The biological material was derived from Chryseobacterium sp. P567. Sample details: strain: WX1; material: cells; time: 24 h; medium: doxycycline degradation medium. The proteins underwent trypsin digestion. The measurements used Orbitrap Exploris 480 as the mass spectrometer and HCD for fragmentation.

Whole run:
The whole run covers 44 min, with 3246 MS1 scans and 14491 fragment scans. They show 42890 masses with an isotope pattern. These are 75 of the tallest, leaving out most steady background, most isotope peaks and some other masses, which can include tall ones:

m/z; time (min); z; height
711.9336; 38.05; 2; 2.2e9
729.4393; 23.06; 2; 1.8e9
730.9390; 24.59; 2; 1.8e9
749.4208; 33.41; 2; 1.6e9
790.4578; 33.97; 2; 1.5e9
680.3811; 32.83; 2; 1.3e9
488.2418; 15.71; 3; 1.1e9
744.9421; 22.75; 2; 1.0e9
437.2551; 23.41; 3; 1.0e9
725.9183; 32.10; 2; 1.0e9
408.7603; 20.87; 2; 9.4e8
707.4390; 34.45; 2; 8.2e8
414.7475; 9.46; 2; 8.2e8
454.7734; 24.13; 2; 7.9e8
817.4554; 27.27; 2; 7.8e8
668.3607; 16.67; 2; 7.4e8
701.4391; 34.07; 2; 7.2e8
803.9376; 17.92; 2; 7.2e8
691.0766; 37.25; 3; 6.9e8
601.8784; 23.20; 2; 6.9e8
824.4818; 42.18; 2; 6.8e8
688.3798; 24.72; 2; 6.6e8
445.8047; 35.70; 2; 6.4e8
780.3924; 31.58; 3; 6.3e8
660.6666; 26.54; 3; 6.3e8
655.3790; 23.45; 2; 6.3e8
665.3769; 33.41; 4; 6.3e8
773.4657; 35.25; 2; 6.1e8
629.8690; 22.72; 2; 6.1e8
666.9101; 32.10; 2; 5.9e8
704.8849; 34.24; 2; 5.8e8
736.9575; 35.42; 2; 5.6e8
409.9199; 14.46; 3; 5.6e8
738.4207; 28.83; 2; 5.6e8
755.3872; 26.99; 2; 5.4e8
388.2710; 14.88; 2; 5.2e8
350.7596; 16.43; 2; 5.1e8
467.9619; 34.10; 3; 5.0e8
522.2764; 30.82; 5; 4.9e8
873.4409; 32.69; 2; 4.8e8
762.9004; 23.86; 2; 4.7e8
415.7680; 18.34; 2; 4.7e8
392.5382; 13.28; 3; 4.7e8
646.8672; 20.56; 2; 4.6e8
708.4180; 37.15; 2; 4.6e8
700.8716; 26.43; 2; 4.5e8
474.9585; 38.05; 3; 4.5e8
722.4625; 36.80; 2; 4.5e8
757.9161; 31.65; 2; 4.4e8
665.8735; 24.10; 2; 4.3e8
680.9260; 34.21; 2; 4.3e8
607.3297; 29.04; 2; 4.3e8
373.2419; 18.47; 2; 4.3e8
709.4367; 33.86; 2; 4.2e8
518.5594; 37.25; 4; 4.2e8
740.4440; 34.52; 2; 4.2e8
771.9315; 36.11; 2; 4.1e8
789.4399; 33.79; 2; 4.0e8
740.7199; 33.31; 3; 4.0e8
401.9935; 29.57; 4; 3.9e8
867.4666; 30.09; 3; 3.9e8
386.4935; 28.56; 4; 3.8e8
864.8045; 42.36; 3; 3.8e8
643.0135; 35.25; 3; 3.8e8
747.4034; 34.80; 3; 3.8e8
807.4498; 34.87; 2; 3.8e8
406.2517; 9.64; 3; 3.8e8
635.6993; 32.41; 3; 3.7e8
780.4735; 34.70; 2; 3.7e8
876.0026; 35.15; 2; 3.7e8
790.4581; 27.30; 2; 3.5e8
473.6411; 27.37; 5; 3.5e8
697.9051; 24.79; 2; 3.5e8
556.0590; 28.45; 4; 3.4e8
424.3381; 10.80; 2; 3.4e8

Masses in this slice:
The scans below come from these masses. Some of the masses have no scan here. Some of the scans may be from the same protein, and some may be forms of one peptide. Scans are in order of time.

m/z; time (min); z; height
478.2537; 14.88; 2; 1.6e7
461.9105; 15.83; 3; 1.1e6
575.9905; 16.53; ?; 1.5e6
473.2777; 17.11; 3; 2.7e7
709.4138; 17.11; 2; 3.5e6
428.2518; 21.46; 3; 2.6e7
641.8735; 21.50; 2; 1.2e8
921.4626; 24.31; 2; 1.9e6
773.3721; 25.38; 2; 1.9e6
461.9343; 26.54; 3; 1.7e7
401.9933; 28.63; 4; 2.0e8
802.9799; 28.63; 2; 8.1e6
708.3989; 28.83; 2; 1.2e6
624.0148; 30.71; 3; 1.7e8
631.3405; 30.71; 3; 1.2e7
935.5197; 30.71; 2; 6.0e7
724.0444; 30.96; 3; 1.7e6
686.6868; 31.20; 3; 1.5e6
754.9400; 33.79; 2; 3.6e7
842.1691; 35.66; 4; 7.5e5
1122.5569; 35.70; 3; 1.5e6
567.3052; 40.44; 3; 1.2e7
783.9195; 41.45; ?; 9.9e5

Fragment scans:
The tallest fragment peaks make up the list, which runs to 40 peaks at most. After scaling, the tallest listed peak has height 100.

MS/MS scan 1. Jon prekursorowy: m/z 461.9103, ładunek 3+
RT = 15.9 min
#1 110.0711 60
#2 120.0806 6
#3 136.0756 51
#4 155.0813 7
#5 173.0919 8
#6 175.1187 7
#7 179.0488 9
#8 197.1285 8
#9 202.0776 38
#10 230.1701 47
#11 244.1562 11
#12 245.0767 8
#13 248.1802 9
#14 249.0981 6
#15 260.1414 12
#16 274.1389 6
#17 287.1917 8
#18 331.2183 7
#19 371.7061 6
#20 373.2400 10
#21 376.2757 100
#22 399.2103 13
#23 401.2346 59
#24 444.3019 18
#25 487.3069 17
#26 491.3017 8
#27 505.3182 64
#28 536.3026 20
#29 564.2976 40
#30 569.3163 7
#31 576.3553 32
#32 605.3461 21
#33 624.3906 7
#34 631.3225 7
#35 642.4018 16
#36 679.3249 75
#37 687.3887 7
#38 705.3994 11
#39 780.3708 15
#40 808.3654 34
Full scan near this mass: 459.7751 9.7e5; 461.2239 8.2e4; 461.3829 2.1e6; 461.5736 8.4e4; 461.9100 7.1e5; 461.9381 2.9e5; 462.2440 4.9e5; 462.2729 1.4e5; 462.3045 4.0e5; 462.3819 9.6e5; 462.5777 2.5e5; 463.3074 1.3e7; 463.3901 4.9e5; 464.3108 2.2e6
Peak identities: y1 (376.2757), b4 (679.3249), y2 (505.3182), b2 (401.2346), Imm-Y (136.0756), tag ion (230.1701), b3 (564.2976), b5 (808.3654), y3 (576.3553), a3 (536.3026), y2-H2O (487.3069), a5 (780.3708), y2-H2O++ (244.1562), y4 (705.3994), a2 (373.2400), internal DE (245.0767), b1 (287.1917), y4-H2O (687.3887)
Sequence: [+229.1629]-GNYDEAEK[+229.1629], 99%
From: Tetratricopeptide repeat protein (EU348_00025, A0A411DH07, Chryseobacterium indologenes)

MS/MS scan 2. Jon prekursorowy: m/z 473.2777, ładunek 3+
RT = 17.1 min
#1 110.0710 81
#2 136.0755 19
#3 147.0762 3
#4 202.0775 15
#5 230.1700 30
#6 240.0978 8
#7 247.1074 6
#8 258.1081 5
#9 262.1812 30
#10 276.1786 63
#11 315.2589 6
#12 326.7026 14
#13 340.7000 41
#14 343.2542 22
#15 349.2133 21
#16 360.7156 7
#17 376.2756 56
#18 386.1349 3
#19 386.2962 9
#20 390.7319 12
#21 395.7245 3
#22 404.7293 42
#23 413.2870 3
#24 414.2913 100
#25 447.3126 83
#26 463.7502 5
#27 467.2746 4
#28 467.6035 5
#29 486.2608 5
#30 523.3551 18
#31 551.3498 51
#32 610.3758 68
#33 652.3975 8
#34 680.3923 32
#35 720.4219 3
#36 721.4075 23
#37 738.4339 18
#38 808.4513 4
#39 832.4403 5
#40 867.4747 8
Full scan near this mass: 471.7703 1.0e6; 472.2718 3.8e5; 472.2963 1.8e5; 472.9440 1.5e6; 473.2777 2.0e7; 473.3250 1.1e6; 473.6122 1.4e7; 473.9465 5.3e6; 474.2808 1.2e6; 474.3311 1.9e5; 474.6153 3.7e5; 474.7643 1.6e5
Peak identities: b2 (414.2913), y2 (447.3126), Imm-H (110.0710), y3 (610.3758), b3++ (276.1786), y1 (376.2756), b3 (551.3498), b5++ (404.7293), b4++ (340.7000), b4 (680.3923), tag ion (230.1700), y4-NH3 (721.4075), b1 (343.2542), Imm-Y (136.0755), a3 (523.3551), y4 (738.4339), a2 (386.2962), internal EQ-H2O (240.0978), a4 (652.3975), y5 (867.4747), a1 (315.2589), b6++ (486.2608), internal EQ (258.1081), parent-NH3+++ (467.6035), parent-H2O+++ (467.2746), b5 (808.4513), b5-H2O++ (395.7245), y4-H2O (720.4219)
Sequence: [+229.1629]-LAHEQYAK[+229.1629], 99%
From: Tetratricopeptide repeat protein (EU348_00025, A0A411DH07, Chryseobacterium indologenes)

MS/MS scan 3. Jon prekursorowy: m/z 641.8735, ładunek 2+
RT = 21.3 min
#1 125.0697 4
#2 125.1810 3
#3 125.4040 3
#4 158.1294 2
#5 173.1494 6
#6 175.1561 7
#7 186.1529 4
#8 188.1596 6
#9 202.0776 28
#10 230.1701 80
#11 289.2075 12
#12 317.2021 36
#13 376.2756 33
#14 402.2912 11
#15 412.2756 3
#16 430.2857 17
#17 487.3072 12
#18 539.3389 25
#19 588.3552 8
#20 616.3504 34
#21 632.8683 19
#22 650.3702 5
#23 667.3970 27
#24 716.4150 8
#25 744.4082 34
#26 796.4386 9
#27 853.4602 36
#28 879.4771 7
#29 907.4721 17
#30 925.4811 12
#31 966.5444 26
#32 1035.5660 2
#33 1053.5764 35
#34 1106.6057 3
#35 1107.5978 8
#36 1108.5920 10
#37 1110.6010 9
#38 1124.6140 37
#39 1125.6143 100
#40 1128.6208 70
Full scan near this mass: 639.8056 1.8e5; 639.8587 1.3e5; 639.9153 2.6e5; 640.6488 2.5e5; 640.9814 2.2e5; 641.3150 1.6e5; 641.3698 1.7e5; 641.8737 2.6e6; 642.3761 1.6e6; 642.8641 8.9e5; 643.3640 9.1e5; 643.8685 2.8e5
Peak identities: tag ion (230.1701), y5 (853.4602), b1 (317.2021), b5 (744.4082), b4 (616.3504), y1 (376.2756), y3 (667.3970), y6 (966.5444), y2 (539.3389), parent-H2O++ (632.8683), b6 (907.4721), b2 (430.2857), a1 (289.2075), b3 (487.3072), a2 (402.2912), y4 (796.4386), a4 (588.3552), a5 (716.4150), a6 (879.4771), y3-NH3 (650.3702), b2-H2O (412.2756)
Sequence: [+229.1629]-SLGEQYK[+229.1629], 99%
From: Tetratricopeptide repeat protein (EU348_00025, A0A411DH07, Chryseobacterium indologenes)

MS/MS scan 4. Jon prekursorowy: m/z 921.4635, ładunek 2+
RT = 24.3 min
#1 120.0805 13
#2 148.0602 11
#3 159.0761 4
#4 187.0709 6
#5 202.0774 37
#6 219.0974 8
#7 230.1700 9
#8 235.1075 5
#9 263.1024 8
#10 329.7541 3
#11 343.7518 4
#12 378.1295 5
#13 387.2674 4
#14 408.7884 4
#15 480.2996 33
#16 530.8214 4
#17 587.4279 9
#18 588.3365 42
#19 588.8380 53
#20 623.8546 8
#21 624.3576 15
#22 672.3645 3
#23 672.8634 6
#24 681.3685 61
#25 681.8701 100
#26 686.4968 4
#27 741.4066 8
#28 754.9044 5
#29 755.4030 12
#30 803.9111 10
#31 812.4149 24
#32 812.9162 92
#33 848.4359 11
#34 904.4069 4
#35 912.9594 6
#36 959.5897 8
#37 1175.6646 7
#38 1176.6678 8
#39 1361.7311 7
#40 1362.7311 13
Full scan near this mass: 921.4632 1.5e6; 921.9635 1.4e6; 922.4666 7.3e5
Peak identities: b9++ isotope (681.8701), b9++ (681.3685), b7++ isotope (588.8380), b7++ (588.3365), b11++ (812.4149), Imm-F (120.0805), y1 (148.0602), b1 (587.4279), tag ion (230.1700), y2 (219.0974), b8++ (623.8546), b5 (959.5897), b7 isotope (1176.6678), b7 (1175.6646), b9 (1361.7311), internal DFD (378.1295), b10++ (754.9044), b2 (686.4968), b6++ (530.8214), b9-H2O++ (672.3645)
Sequence: [+229.1629]-K[+229.1629]VSADTDADFDAE, 99%
From: Small ribosomal subunit protein uS2 (rpsB, A0A411DHX8, Chryseobacterium indologenes)

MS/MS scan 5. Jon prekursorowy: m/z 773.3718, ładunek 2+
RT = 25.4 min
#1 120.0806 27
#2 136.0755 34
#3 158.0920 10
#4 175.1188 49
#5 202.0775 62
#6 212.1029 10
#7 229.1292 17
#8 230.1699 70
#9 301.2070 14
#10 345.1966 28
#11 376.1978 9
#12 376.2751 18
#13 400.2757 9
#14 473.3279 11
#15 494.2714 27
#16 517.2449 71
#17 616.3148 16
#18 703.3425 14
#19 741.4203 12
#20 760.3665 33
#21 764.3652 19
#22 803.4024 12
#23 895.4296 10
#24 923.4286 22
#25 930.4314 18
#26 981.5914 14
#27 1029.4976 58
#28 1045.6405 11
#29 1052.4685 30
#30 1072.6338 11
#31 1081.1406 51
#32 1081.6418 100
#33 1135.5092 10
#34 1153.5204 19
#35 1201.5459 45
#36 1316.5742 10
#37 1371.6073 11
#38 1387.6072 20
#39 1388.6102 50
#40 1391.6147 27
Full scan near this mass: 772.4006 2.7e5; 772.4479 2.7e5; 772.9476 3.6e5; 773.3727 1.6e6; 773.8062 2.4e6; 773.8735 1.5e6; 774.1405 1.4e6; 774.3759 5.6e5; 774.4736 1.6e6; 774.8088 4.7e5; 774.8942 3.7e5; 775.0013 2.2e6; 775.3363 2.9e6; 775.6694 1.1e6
Peak identities: b3 (517.2449), tag ion (230.1699), y9 (1029.4976), y1 (175.1188), y11 (1201.5459), Imm-Y (136.0755), b6 (760.3665), b8 (1052.4685), b1 (345.1966), y4 (494.2714), Imm-F (120.0806), b7 (923.4286), parent-H2O++ (764.3652), b9 (1153.5204), y8 (930.4314), y2-NH3 (229.1292), b4 (616.3148), b5 (703.3425), y1-NH3 (158.0920), a7 (895.4296), b9-H2O (1135.5092), y3-NH3 (376.1978)
Sequence: [+229.1629]-N[+0.9840]GDVSGYETFAR, 99%
From: Tetratricopeptide repeat protein (EU348_00025, A0A411DH07, Chryseobacterium indologenes)

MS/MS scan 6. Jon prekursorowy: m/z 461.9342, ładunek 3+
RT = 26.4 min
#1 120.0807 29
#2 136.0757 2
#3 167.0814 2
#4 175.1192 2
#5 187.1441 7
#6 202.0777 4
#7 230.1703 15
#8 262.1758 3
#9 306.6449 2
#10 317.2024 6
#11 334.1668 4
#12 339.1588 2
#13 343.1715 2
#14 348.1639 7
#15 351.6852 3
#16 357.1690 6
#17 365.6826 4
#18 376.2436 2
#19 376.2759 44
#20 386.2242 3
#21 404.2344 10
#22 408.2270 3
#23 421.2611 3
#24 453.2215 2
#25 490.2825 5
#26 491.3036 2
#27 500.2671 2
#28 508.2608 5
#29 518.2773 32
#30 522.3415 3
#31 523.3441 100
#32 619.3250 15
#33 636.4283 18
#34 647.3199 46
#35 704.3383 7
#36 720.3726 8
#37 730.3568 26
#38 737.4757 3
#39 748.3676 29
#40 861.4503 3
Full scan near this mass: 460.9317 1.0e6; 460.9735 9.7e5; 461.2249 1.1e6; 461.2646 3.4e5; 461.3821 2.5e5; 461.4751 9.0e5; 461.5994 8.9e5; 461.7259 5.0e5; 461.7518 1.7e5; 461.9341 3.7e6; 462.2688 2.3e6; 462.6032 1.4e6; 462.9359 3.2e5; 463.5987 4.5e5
Peak identities: y2 (523.3441), b4 (647.3199), y1 (376.2759), b3 (518.2773), b5 (748.3676), Imm-F (120.0807), b5-H2O (730.3568), y3 (636.4283), tag ion (230.1703), a4 (619.3250), b2 (404.2344), a5 (720.3726), b1 (317.2024), a3 (490.2825), b2-H2O (386.2242), y2++ (262.1758), y4 (737.4757), b6 (861.4503), b3-H2O (500.2671), a2 (376.2436)
Sequence: [+229.1629]-SSNETIFK[+229.1629], 99%
From: Tetratricopeptide repeat protein (EU348_00025, A0A411DH07, Chryseobacterium indologenes)

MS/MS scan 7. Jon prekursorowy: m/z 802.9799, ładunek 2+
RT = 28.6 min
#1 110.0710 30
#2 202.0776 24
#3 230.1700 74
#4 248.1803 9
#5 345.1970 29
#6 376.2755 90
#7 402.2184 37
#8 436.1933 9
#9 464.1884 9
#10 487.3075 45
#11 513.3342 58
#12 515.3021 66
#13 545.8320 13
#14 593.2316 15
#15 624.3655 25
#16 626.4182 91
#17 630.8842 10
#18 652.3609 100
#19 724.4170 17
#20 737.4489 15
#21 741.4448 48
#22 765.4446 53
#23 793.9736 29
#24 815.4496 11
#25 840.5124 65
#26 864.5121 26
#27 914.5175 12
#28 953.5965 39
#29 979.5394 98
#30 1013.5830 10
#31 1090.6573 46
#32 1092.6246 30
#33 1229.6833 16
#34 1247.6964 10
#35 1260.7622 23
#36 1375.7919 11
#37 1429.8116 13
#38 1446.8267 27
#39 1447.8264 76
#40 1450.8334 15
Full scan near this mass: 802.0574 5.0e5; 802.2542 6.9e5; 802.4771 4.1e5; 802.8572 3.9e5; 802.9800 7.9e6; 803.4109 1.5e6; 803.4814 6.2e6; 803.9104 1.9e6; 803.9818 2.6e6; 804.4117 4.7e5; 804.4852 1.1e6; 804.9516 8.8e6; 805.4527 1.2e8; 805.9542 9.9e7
Peak identities: b4 (652.3609), b7 (979.5394), y3 (626.4182), y1 (376.2755), tag ion (230.1700), b3 (515.3021), y5 (840.5124), y2 (513.3342), b5 (765.4446), y4 (741.4448), y7 (1090.6573), a3 (487.3075), y6 (953.5965), b2 (402.2184), Imm-H (110.0710), b8 (1092.6246), b1 (345.1970), parent-H2O++ (793.9736), b6 (864.5121), a4 (624.3655), y9 (1260.7622), y4-NH3 (724.4170), b9 (1229.6833), a5 (737.4489), y7++ (545.8320), y9++ (630.8842)
Sequence: [+229.1629]-N[+0.9840]GIHIVDLHK[+229.1629], 99%
From: Small ribosomal subunit protein uS2 (rpsB, A0A411DHX8, Chryseobacterium indologenes)

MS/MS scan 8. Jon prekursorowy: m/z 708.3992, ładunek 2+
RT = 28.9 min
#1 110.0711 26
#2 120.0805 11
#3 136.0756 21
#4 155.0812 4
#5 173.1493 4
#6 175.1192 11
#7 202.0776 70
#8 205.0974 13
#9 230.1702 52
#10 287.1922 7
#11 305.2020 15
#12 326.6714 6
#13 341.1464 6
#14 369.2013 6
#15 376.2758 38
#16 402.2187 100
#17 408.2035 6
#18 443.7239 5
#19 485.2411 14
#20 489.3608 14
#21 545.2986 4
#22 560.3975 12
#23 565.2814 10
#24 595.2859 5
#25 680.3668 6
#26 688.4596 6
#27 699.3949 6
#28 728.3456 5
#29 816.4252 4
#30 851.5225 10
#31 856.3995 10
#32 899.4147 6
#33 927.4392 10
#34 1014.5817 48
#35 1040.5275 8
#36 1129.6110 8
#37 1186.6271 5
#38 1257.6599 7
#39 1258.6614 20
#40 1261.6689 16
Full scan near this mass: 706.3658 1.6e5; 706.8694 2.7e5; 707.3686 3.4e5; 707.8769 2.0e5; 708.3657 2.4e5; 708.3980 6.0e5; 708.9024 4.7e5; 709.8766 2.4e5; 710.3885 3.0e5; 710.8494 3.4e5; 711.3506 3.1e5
Peak identities: b2 (402.2187), tag ion (230.1702), y6 (1014.5817), y1 (376.2758), Imm-Y (136.0756), y2 (489.3608), y3 (560.3975), b5 (856.3995), b6 (927.4392), b3 (565.2814), y5 (851.5225), y7 (1129.6110), b7 (1040.5275), b1 (287.1922), y4 (688.4596), parent-H2O++ (699.3949), b4 (728.3456)
Sequence: [+229.1629]-GN[+0.9840]YYQALK[+229.1629], 99%
From: TPM domain-containing protein (EU348_13975, A0A411DPE4, Chryseobacterium indologenes)

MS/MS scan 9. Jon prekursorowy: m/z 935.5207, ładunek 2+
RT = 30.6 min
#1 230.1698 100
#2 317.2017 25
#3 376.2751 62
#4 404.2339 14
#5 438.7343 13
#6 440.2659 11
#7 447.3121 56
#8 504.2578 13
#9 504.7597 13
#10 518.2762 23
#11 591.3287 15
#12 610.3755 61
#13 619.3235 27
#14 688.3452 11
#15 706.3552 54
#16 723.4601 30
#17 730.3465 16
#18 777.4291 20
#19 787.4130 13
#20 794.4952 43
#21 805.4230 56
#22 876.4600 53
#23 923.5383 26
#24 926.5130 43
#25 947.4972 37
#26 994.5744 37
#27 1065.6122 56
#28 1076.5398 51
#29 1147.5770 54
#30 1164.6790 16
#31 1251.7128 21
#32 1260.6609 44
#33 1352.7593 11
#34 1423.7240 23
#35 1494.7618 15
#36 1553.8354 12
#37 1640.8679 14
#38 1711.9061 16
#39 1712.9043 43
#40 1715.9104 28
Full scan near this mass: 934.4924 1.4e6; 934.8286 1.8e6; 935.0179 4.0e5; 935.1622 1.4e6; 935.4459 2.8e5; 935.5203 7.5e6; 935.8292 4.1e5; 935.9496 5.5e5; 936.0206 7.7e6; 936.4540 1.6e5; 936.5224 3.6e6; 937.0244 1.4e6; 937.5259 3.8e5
Peak identities: tag ion (230.1698), y1 (376.2751), y3 (610.3755), y2 (447.3121), y8 (1065.6122), b6 (805.4230), b5 (706.3552), b10 (1147.5770), b7 (876.4600), b9 (1076.5398), b11 (1260.6609), y5 (794.4952), parent-H2O++ (926.5130), y7 (994.5744), b8 (947.4972), y4 (723.4601), b4 (619.3235), y6 (923.5383), b1 (317.2017), b12 (1423.7240), b3 (518.2762), y10 (1251.7128), a6 (777.4291), y9 (1164.6790), a4 (591.3287), b13 (1494.7618), b2 (404.2339), b6-H2O (787.4130), y13 (1553.8354), y11 (1352.7593), b5-H2O (688.3452)
Sequence: [+229.1629]-SSNTSVAAEALYAK[+229.1629], 99%
From: Tetratricopeptide repeat protein (EU348_00025, A0A411DH07, Chryseobacterium indologenes)

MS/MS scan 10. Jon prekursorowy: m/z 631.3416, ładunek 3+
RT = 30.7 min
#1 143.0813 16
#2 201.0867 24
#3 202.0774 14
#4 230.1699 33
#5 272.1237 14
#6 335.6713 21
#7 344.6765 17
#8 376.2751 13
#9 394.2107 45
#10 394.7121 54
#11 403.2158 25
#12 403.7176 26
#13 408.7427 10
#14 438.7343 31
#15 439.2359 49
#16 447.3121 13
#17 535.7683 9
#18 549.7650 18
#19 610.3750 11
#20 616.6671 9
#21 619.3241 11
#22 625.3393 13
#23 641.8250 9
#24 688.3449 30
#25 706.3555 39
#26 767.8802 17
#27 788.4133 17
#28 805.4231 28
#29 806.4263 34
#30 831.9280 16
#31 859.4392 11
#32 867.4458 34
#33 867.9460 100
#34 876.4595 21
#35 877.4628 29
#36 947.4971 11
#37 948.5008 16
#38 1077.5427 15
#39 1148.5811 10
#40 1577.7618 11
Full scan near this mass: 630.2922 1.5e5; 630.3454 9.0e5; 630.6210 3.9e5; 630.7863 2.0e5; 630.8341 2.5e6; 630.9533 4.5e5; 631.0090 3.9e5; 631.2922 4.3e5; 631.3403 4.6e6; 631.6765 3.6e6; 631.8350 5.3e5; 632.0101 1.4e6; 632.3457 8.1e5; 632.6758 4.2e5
Compared with scan 9, the neutral mass is about 21.98 Da heavier. Shared peaks include scan 9's b4, b5, b6, b7, b8, y1, y2 and y3.
Peak identities: b5 (706.3555), tag ion (230.1699), b5-H2O (688.3449), b6 (805.4231), b7 (876.4595), y13++ (788.4133), parent-H2O+++ (625.3393), y1 (376.2751), y2 (447.3121), b7-NH3 (859.4392), y3 (610.3750), b8 (947.4971), b4 (619.3241)
Sequence: [+229.1629]-SSNTSVAAEALYAK[+229.1629] and a sodium ion in place of a proton (+21.982 Da), position not fixed by the fragments, 90%
From: Tetratricopeptide repeat protein (EU348_00025, A0A411DH07, Chryseobacterium indologenes)

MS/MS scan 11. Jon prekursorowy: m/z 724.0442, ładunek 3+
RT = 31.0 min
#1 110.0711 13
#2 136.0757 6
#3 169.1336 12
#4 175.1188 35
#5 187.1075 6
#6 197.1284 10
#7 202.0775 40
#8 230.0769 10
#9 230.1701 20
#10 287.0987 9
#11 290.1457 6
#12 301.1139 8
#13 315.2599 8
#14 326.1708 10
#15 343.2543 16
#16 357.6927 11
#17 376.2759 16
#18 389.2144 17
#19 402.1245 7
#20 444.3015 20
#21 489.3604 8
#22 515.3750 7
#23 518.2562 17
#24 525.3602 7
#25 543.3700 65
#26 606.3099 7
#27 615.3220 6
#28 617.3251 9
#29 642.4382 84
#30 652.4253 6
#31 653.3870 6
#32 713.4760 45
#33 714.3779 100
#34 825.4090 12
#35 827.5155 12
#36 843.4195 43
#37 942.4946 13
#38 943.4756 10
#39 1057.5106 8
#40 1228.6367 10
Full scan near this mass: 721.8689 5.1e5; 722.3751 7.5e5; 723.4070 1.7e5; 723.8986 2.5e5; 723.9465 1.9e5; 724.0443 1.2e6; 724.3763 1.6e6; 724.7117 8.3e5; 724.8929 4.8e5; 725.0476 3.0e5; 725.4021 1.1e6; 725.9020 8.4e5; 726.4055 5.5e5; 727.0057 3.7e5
Peak identities: y6 (714.3779), b4 (642.4382), b3 (543.3700), b5 (713.4760), y7 (843.4195), y1 (175.1188), b2 (444.3015), tag ion (230.1701), y3 (389.2144), y4 (518.2562), b1 (343.2543), y8 (942.4946), internal PV-CO (169.1336), b6 (827.5155), y7-H2O (825.4090), y6++ (357.6927), internal PV (197.1284), internal ND (230.0769), internal VEP (326.1708), b10 (1228.6367), internal NDG (287.0987), y5 (617.3251), y9 (1057.5106), internal AND (301.1139), a1 (315.2599), a3 (515.3750), b3-H2O (525.3602), internal DGND (402.1245), y2 (290.1457)
Sequence: [+229.1629]-ITVVANDGNDVEPVEVDR, 99%
From: Copper oxidase (EG352_18640, A0AAD0YY35, Chryseobacterium indologenes)

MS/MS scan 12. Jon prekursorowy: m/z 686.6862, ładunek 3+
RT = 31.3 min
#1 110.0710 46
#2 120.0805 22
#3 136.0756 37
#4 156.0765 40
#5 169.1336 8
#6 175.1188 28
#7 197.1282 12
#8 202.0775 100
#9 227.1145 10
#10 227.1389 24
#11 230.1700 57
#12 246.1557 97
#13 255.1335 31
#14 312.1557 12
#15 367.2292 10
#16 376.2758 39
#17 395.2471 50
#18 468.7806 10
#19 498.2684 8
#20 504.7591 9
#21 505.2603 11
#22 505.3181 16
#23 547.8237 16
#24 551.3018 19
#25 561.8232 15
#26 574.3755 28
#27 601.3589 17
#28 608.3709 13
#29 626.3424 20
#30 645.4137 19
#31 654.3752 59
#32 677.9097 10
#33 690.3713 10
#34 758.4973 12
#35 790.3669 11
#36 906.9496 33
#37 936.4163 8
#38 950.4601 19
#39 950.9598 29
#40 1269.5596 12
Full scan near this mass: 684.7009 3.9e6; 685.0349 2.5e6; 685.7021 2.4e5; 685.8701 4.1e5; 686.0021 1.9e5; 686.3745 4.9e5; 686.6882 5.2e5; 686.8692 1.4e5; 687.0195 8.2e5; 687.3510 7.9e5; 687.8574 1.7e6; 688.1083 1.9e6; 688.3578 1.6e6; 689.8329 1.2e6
Peak identities: y2 (246.1557), tag ion (230.1700), b3++ (395.2471), b11++ (906.9496), y1 (175.1188), Imm-F (120.0805), b6++ (626.3424), b5++ (561.8232), y10 (1269.5596), b7++ (690.3713), b4++ (468.7806), y8 (936.4163)
Sequence: [+229.1629]-SK[+229.1629]DFWEQNGFDAR, 95%
From: Glycosyl transferase family 2 (AOB46_13225, A0A0N0ZW80, Chryseobacterium indologenes)

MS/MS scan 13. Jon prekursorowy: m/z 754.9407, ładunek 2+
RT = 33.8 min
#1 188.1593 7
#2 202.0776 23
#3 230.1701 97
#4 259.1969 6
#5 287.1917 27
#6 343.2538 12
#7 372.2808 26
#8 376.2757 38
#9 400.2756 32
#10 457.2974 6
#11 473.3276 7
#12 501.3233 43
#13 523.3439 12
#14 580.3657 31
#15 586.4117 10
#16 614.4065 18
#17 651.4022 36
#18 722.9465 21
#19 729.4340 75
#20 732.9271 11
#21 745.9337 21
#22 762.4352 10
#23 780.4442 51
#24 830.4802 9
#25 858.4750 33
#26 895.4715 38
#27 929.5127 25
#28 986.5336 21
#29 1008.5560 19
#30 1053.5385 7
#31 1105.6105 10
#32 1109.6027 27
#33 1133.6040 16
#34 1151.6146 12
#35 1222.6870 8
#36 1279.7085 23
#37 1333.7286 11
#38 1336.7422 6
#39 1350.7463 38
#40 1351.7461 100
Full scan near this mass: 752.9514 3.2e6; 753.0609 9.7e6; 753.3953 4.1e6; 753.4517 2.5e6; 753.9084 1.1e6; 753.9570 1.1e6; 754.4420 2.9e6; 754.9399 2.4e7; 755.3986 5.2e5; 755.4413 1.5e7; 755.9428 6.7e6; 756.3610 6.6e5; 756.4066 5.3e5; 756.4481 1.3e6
Peak identities: tag ion (230.1701), y5 (895.4715), y1 (376.2757), parent-H2O++ (745.9337), b4 (614.4065), b8 (1133.6040), b1 (343.2538), a8 (1105.6105), a4 (586.4117), y7 (1053.5385)
Sequence: [+229.1629]-LLGTEEFNK[+229.1629], 30%; or [+229.1629]-LLGTEENFK[+229.1629], 20%; or other, 50%
The order of two neighbouring residues is in doubt.
From: Tetratricopeptide repeat protein (EU348_00025, A0A411DH07, Chryseobacterium indologenes), if the peptide is right

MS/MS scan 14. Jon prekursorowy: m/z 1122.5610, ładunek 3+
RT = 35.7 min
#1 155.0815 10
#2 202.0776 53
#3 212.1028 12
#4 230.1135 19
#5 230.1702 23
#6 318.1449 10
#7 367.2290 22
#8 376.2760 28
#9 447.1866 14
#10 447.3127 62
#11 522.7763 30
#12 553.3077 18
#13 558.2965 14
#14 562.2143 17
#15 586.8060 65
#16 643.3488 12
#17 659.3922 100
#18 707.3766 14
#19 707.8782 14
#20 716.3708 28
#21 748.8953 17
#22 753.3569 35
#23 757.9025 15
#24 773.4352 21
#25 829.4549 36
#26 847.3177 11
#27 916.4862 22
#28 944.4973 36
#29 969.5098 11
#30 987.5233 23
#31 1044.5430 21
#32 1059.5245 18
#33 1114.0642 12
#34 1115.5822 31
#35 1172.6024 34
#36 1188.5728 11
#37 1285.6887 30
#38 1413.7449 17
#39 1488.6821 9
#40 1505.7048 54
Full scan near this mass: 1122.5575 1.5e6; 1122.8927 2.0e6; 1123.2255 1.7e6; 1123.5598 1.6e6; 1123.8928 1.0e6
Peak identities: y4 (659.3922), b9++ (586.8060), y2 (447.3127), y12 (1505.7048), b4 (829.4549), y7 (944.4973), y12++ (753.3569), b9 (1172.6024), b8 (1115.5822), b10 (1285.6887), b7++ (522.7763), b3 (716.3708), y1 (376.2760), tag ion (230.1702), b6 (987.5233), b5 (916.4862), b1 (367.2290), y5 (773.4352), b7 (1044.5430), internal QT (230.1135), y8 (1059.5245), b2 (553.3077), internal PGYED (562.2143), b12-H2O++ (748.8953), b11 (1413.7449), b12++ (757.9025), b11++ isotope (707.8782), b11++ (707.3766), internal PGYE (447.1866), b8++ (558.2965), internal NP (212.1028), b10++ (643.3488), b6-H2O (969.5098), y9 (1188.5728), internal PGY (318.1449), internal PG (155.0815), y12-NH3 (1488.6821)
Sequence: [+229.1629]-HWYLSAGAGLQTQFAPGYEDGNNPDAK[+229.1629], 99%
From: DUF3078 domain-containing protein (EU348_18310, A0A411DRM3, Chryseobacterium indologenes)

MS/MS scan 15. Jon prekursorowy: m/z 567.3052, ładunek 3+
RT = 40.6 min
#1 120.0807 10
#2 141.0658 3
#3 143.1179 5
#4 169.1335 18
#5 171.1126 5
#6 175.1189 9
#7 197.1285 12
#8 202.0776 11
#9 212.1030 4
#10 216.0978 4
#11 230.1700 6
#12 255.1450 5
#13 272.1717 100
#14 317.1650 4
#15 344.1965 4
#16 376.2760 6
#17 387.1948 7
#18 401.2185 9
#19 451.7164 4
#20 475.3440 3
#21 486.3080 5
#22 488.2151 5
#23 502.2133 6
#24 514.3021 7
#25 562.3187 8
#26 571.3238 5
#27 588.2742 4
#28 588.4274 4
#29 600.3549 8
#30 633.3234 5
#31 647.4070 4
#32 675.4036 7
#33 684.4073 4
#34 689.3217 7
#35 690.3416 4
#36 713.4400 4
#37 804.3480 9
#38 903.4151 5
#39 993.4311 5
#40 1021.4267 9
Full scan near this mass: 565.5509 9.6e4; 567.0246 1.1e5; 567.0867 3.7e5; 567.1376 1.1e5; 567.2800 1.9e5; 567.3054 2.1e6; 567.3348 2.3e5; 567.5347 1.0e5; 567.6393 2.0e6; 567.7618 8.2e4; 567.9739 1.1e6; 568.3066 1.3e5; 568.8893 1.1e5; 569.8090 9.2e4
Peak identities: y2 (272.1717), internal PV-CO (169.1335), internal PV (197.1285), Imm-F (120.0807), y1 (175.1189), y7 (804.3480), internal PVFG (401.2185), internal PVFGI (514.3021), y6 (689.3217), y3 (387.1948), y2-NH3 (255.1450), a2 (143.1179), b2 (171.1126), y8 (903.4151), b7 (684.4073), internal PVF (344.1965), internal TN (216.0978), y5 (588.2742)
Sequence: LGIPVFGIVDTNSDPR, 99%
From: Small ribosomal subunit protein uS2 (rpsB, A0A411DHX8, Chryseobacterium indologenes)

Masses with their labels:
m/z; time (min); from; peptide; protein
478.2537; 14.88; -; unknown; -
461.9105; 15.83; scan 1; [+229.1629]-GNYDEAEK[+229.1629]; Tetratricopeptide repeat protein (A0A411DH07)
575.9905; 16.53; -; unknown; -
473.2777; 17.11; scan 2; [+229.1629]-LAHEQYAK[+229.1629]; Tetratricopeptide repeat protein (A0A411DH07)
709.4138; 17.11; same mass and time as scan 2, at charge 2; [+229.1629]-LAHEQYAK[+229.1629]; Tetratricopeptide repeat protein (A0A411DH07)
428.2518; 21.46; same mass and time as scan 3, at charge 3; [+229.1629]-SLGEQYK[+229.1629]; Tetratricopeptide repeat protein (A0A411DH07)
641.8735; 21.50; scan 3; [+229.1629]-SLGEQYK[+229.1629]; Tetratricopeptide repeat protein (A0A411DH07)
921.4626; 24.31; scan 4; [+229.1629]-K[+229.1629]VSADTDADFDAE; rpsB
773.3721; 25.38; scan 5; [+229.1629]-N[+0.9840]GDVSGYETFAR; Tetratricopeptide repeat protein (A0A411DH07)
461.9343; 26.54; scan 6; [+229.1629]-SSNETIFK[+229.1629]; Tetratricopeptide repeat protein (A0A411DH07)
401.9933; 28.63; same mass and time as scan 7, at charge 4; [+229.1629]-N[+0.9840]GIHIVDLHK[+229.1629]; rpsB
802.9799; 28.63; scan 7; [+229.1629]-N[+0.9840]GIHIVDLHK[+229.1629]; rpsB
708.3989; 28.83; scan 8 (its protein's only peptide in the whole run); [+229.1629]-GN[+0.9840]YYQALK[+229.1629]; TPM domain-containing protein (A0A411DPE4) (rests on one peptide)
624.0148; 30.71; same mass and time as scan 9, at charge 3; [+229.1629]-SSNTSVAAEALYAK[+229.1629]; Tetratricopeptide repeat protein (A0A411DH07)
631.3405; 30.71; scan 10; [+229.1629]-SSNTSVAAEALYAK[+229.1629], carrying a sodium ion in place of a proton (+21.982 Da) at an undetermined site; Tetratricopeptide repeat protein (A0A411DH07)
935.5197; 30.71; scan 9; [+229.1629]-SSNTSVAAEALYAK[+229.1629]; Tetratricopeptide repeat protein (A0A411DH07)
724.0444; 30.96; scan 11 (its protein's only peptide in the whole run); [+229.1629]-ITVVANDGNDVEPVEVDR; Copper oxidase (A0AAD0YY35) (rests on one peptide)
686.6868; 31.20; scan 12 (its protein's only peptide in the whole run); [+229.1629]-SK[+229.1629]DFWEQNGFDAR; Glycosyl transferase family 2 (A0A0N0ZW80) (rests on one peptide)
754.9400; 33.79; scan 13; [+229.1629]-LLGTEEFNK[+229.1629] (only a guess); Tetratricopeptide repeat protein (A0A411DH07), if the peptide is right
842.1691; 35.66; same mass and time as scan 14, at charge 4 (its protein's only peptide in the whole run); [+229.1629]-HWYLSAGAGLQTQFAPGYEDGNNPDAK[+229.1629]; DUF3078 domain-containing protein (A0A411DRM3) (rests on one peptide)
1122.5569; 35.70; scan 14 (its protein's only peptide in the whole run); [+229.1629]-HWYLSAGAGLQTQFAPGYEDGNNPDAK[+229.1629]; DUF3078 domain-containing protein (A0A411DRM3) (rests on one peptide)
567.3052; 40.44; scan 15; LGIPVFGIVDTNSDPR; rpsB
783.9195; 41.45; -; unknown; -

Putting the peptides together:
- Scans 1, 2, 3, 5, 6, 9 and 10: 6 peptides of Tetratricopeptide repeat protein (EU348_00025, A0A411DH07, Chryseobacterium indologenes). These scans cover residues 357-364, 446-453, 670-676, 695-706, 893-906 and 918-925 of its 987 residues. Scan 13 may belong here too.
- Scans 4, 7 and 15: 3 peptides of Small ribosomal subunit protein uS2 (rpsB, A0A411DHX8, Chryseobacterium indologenes). These scans cover residues 36-45, 179-194 and 241-253 of its 253 residues.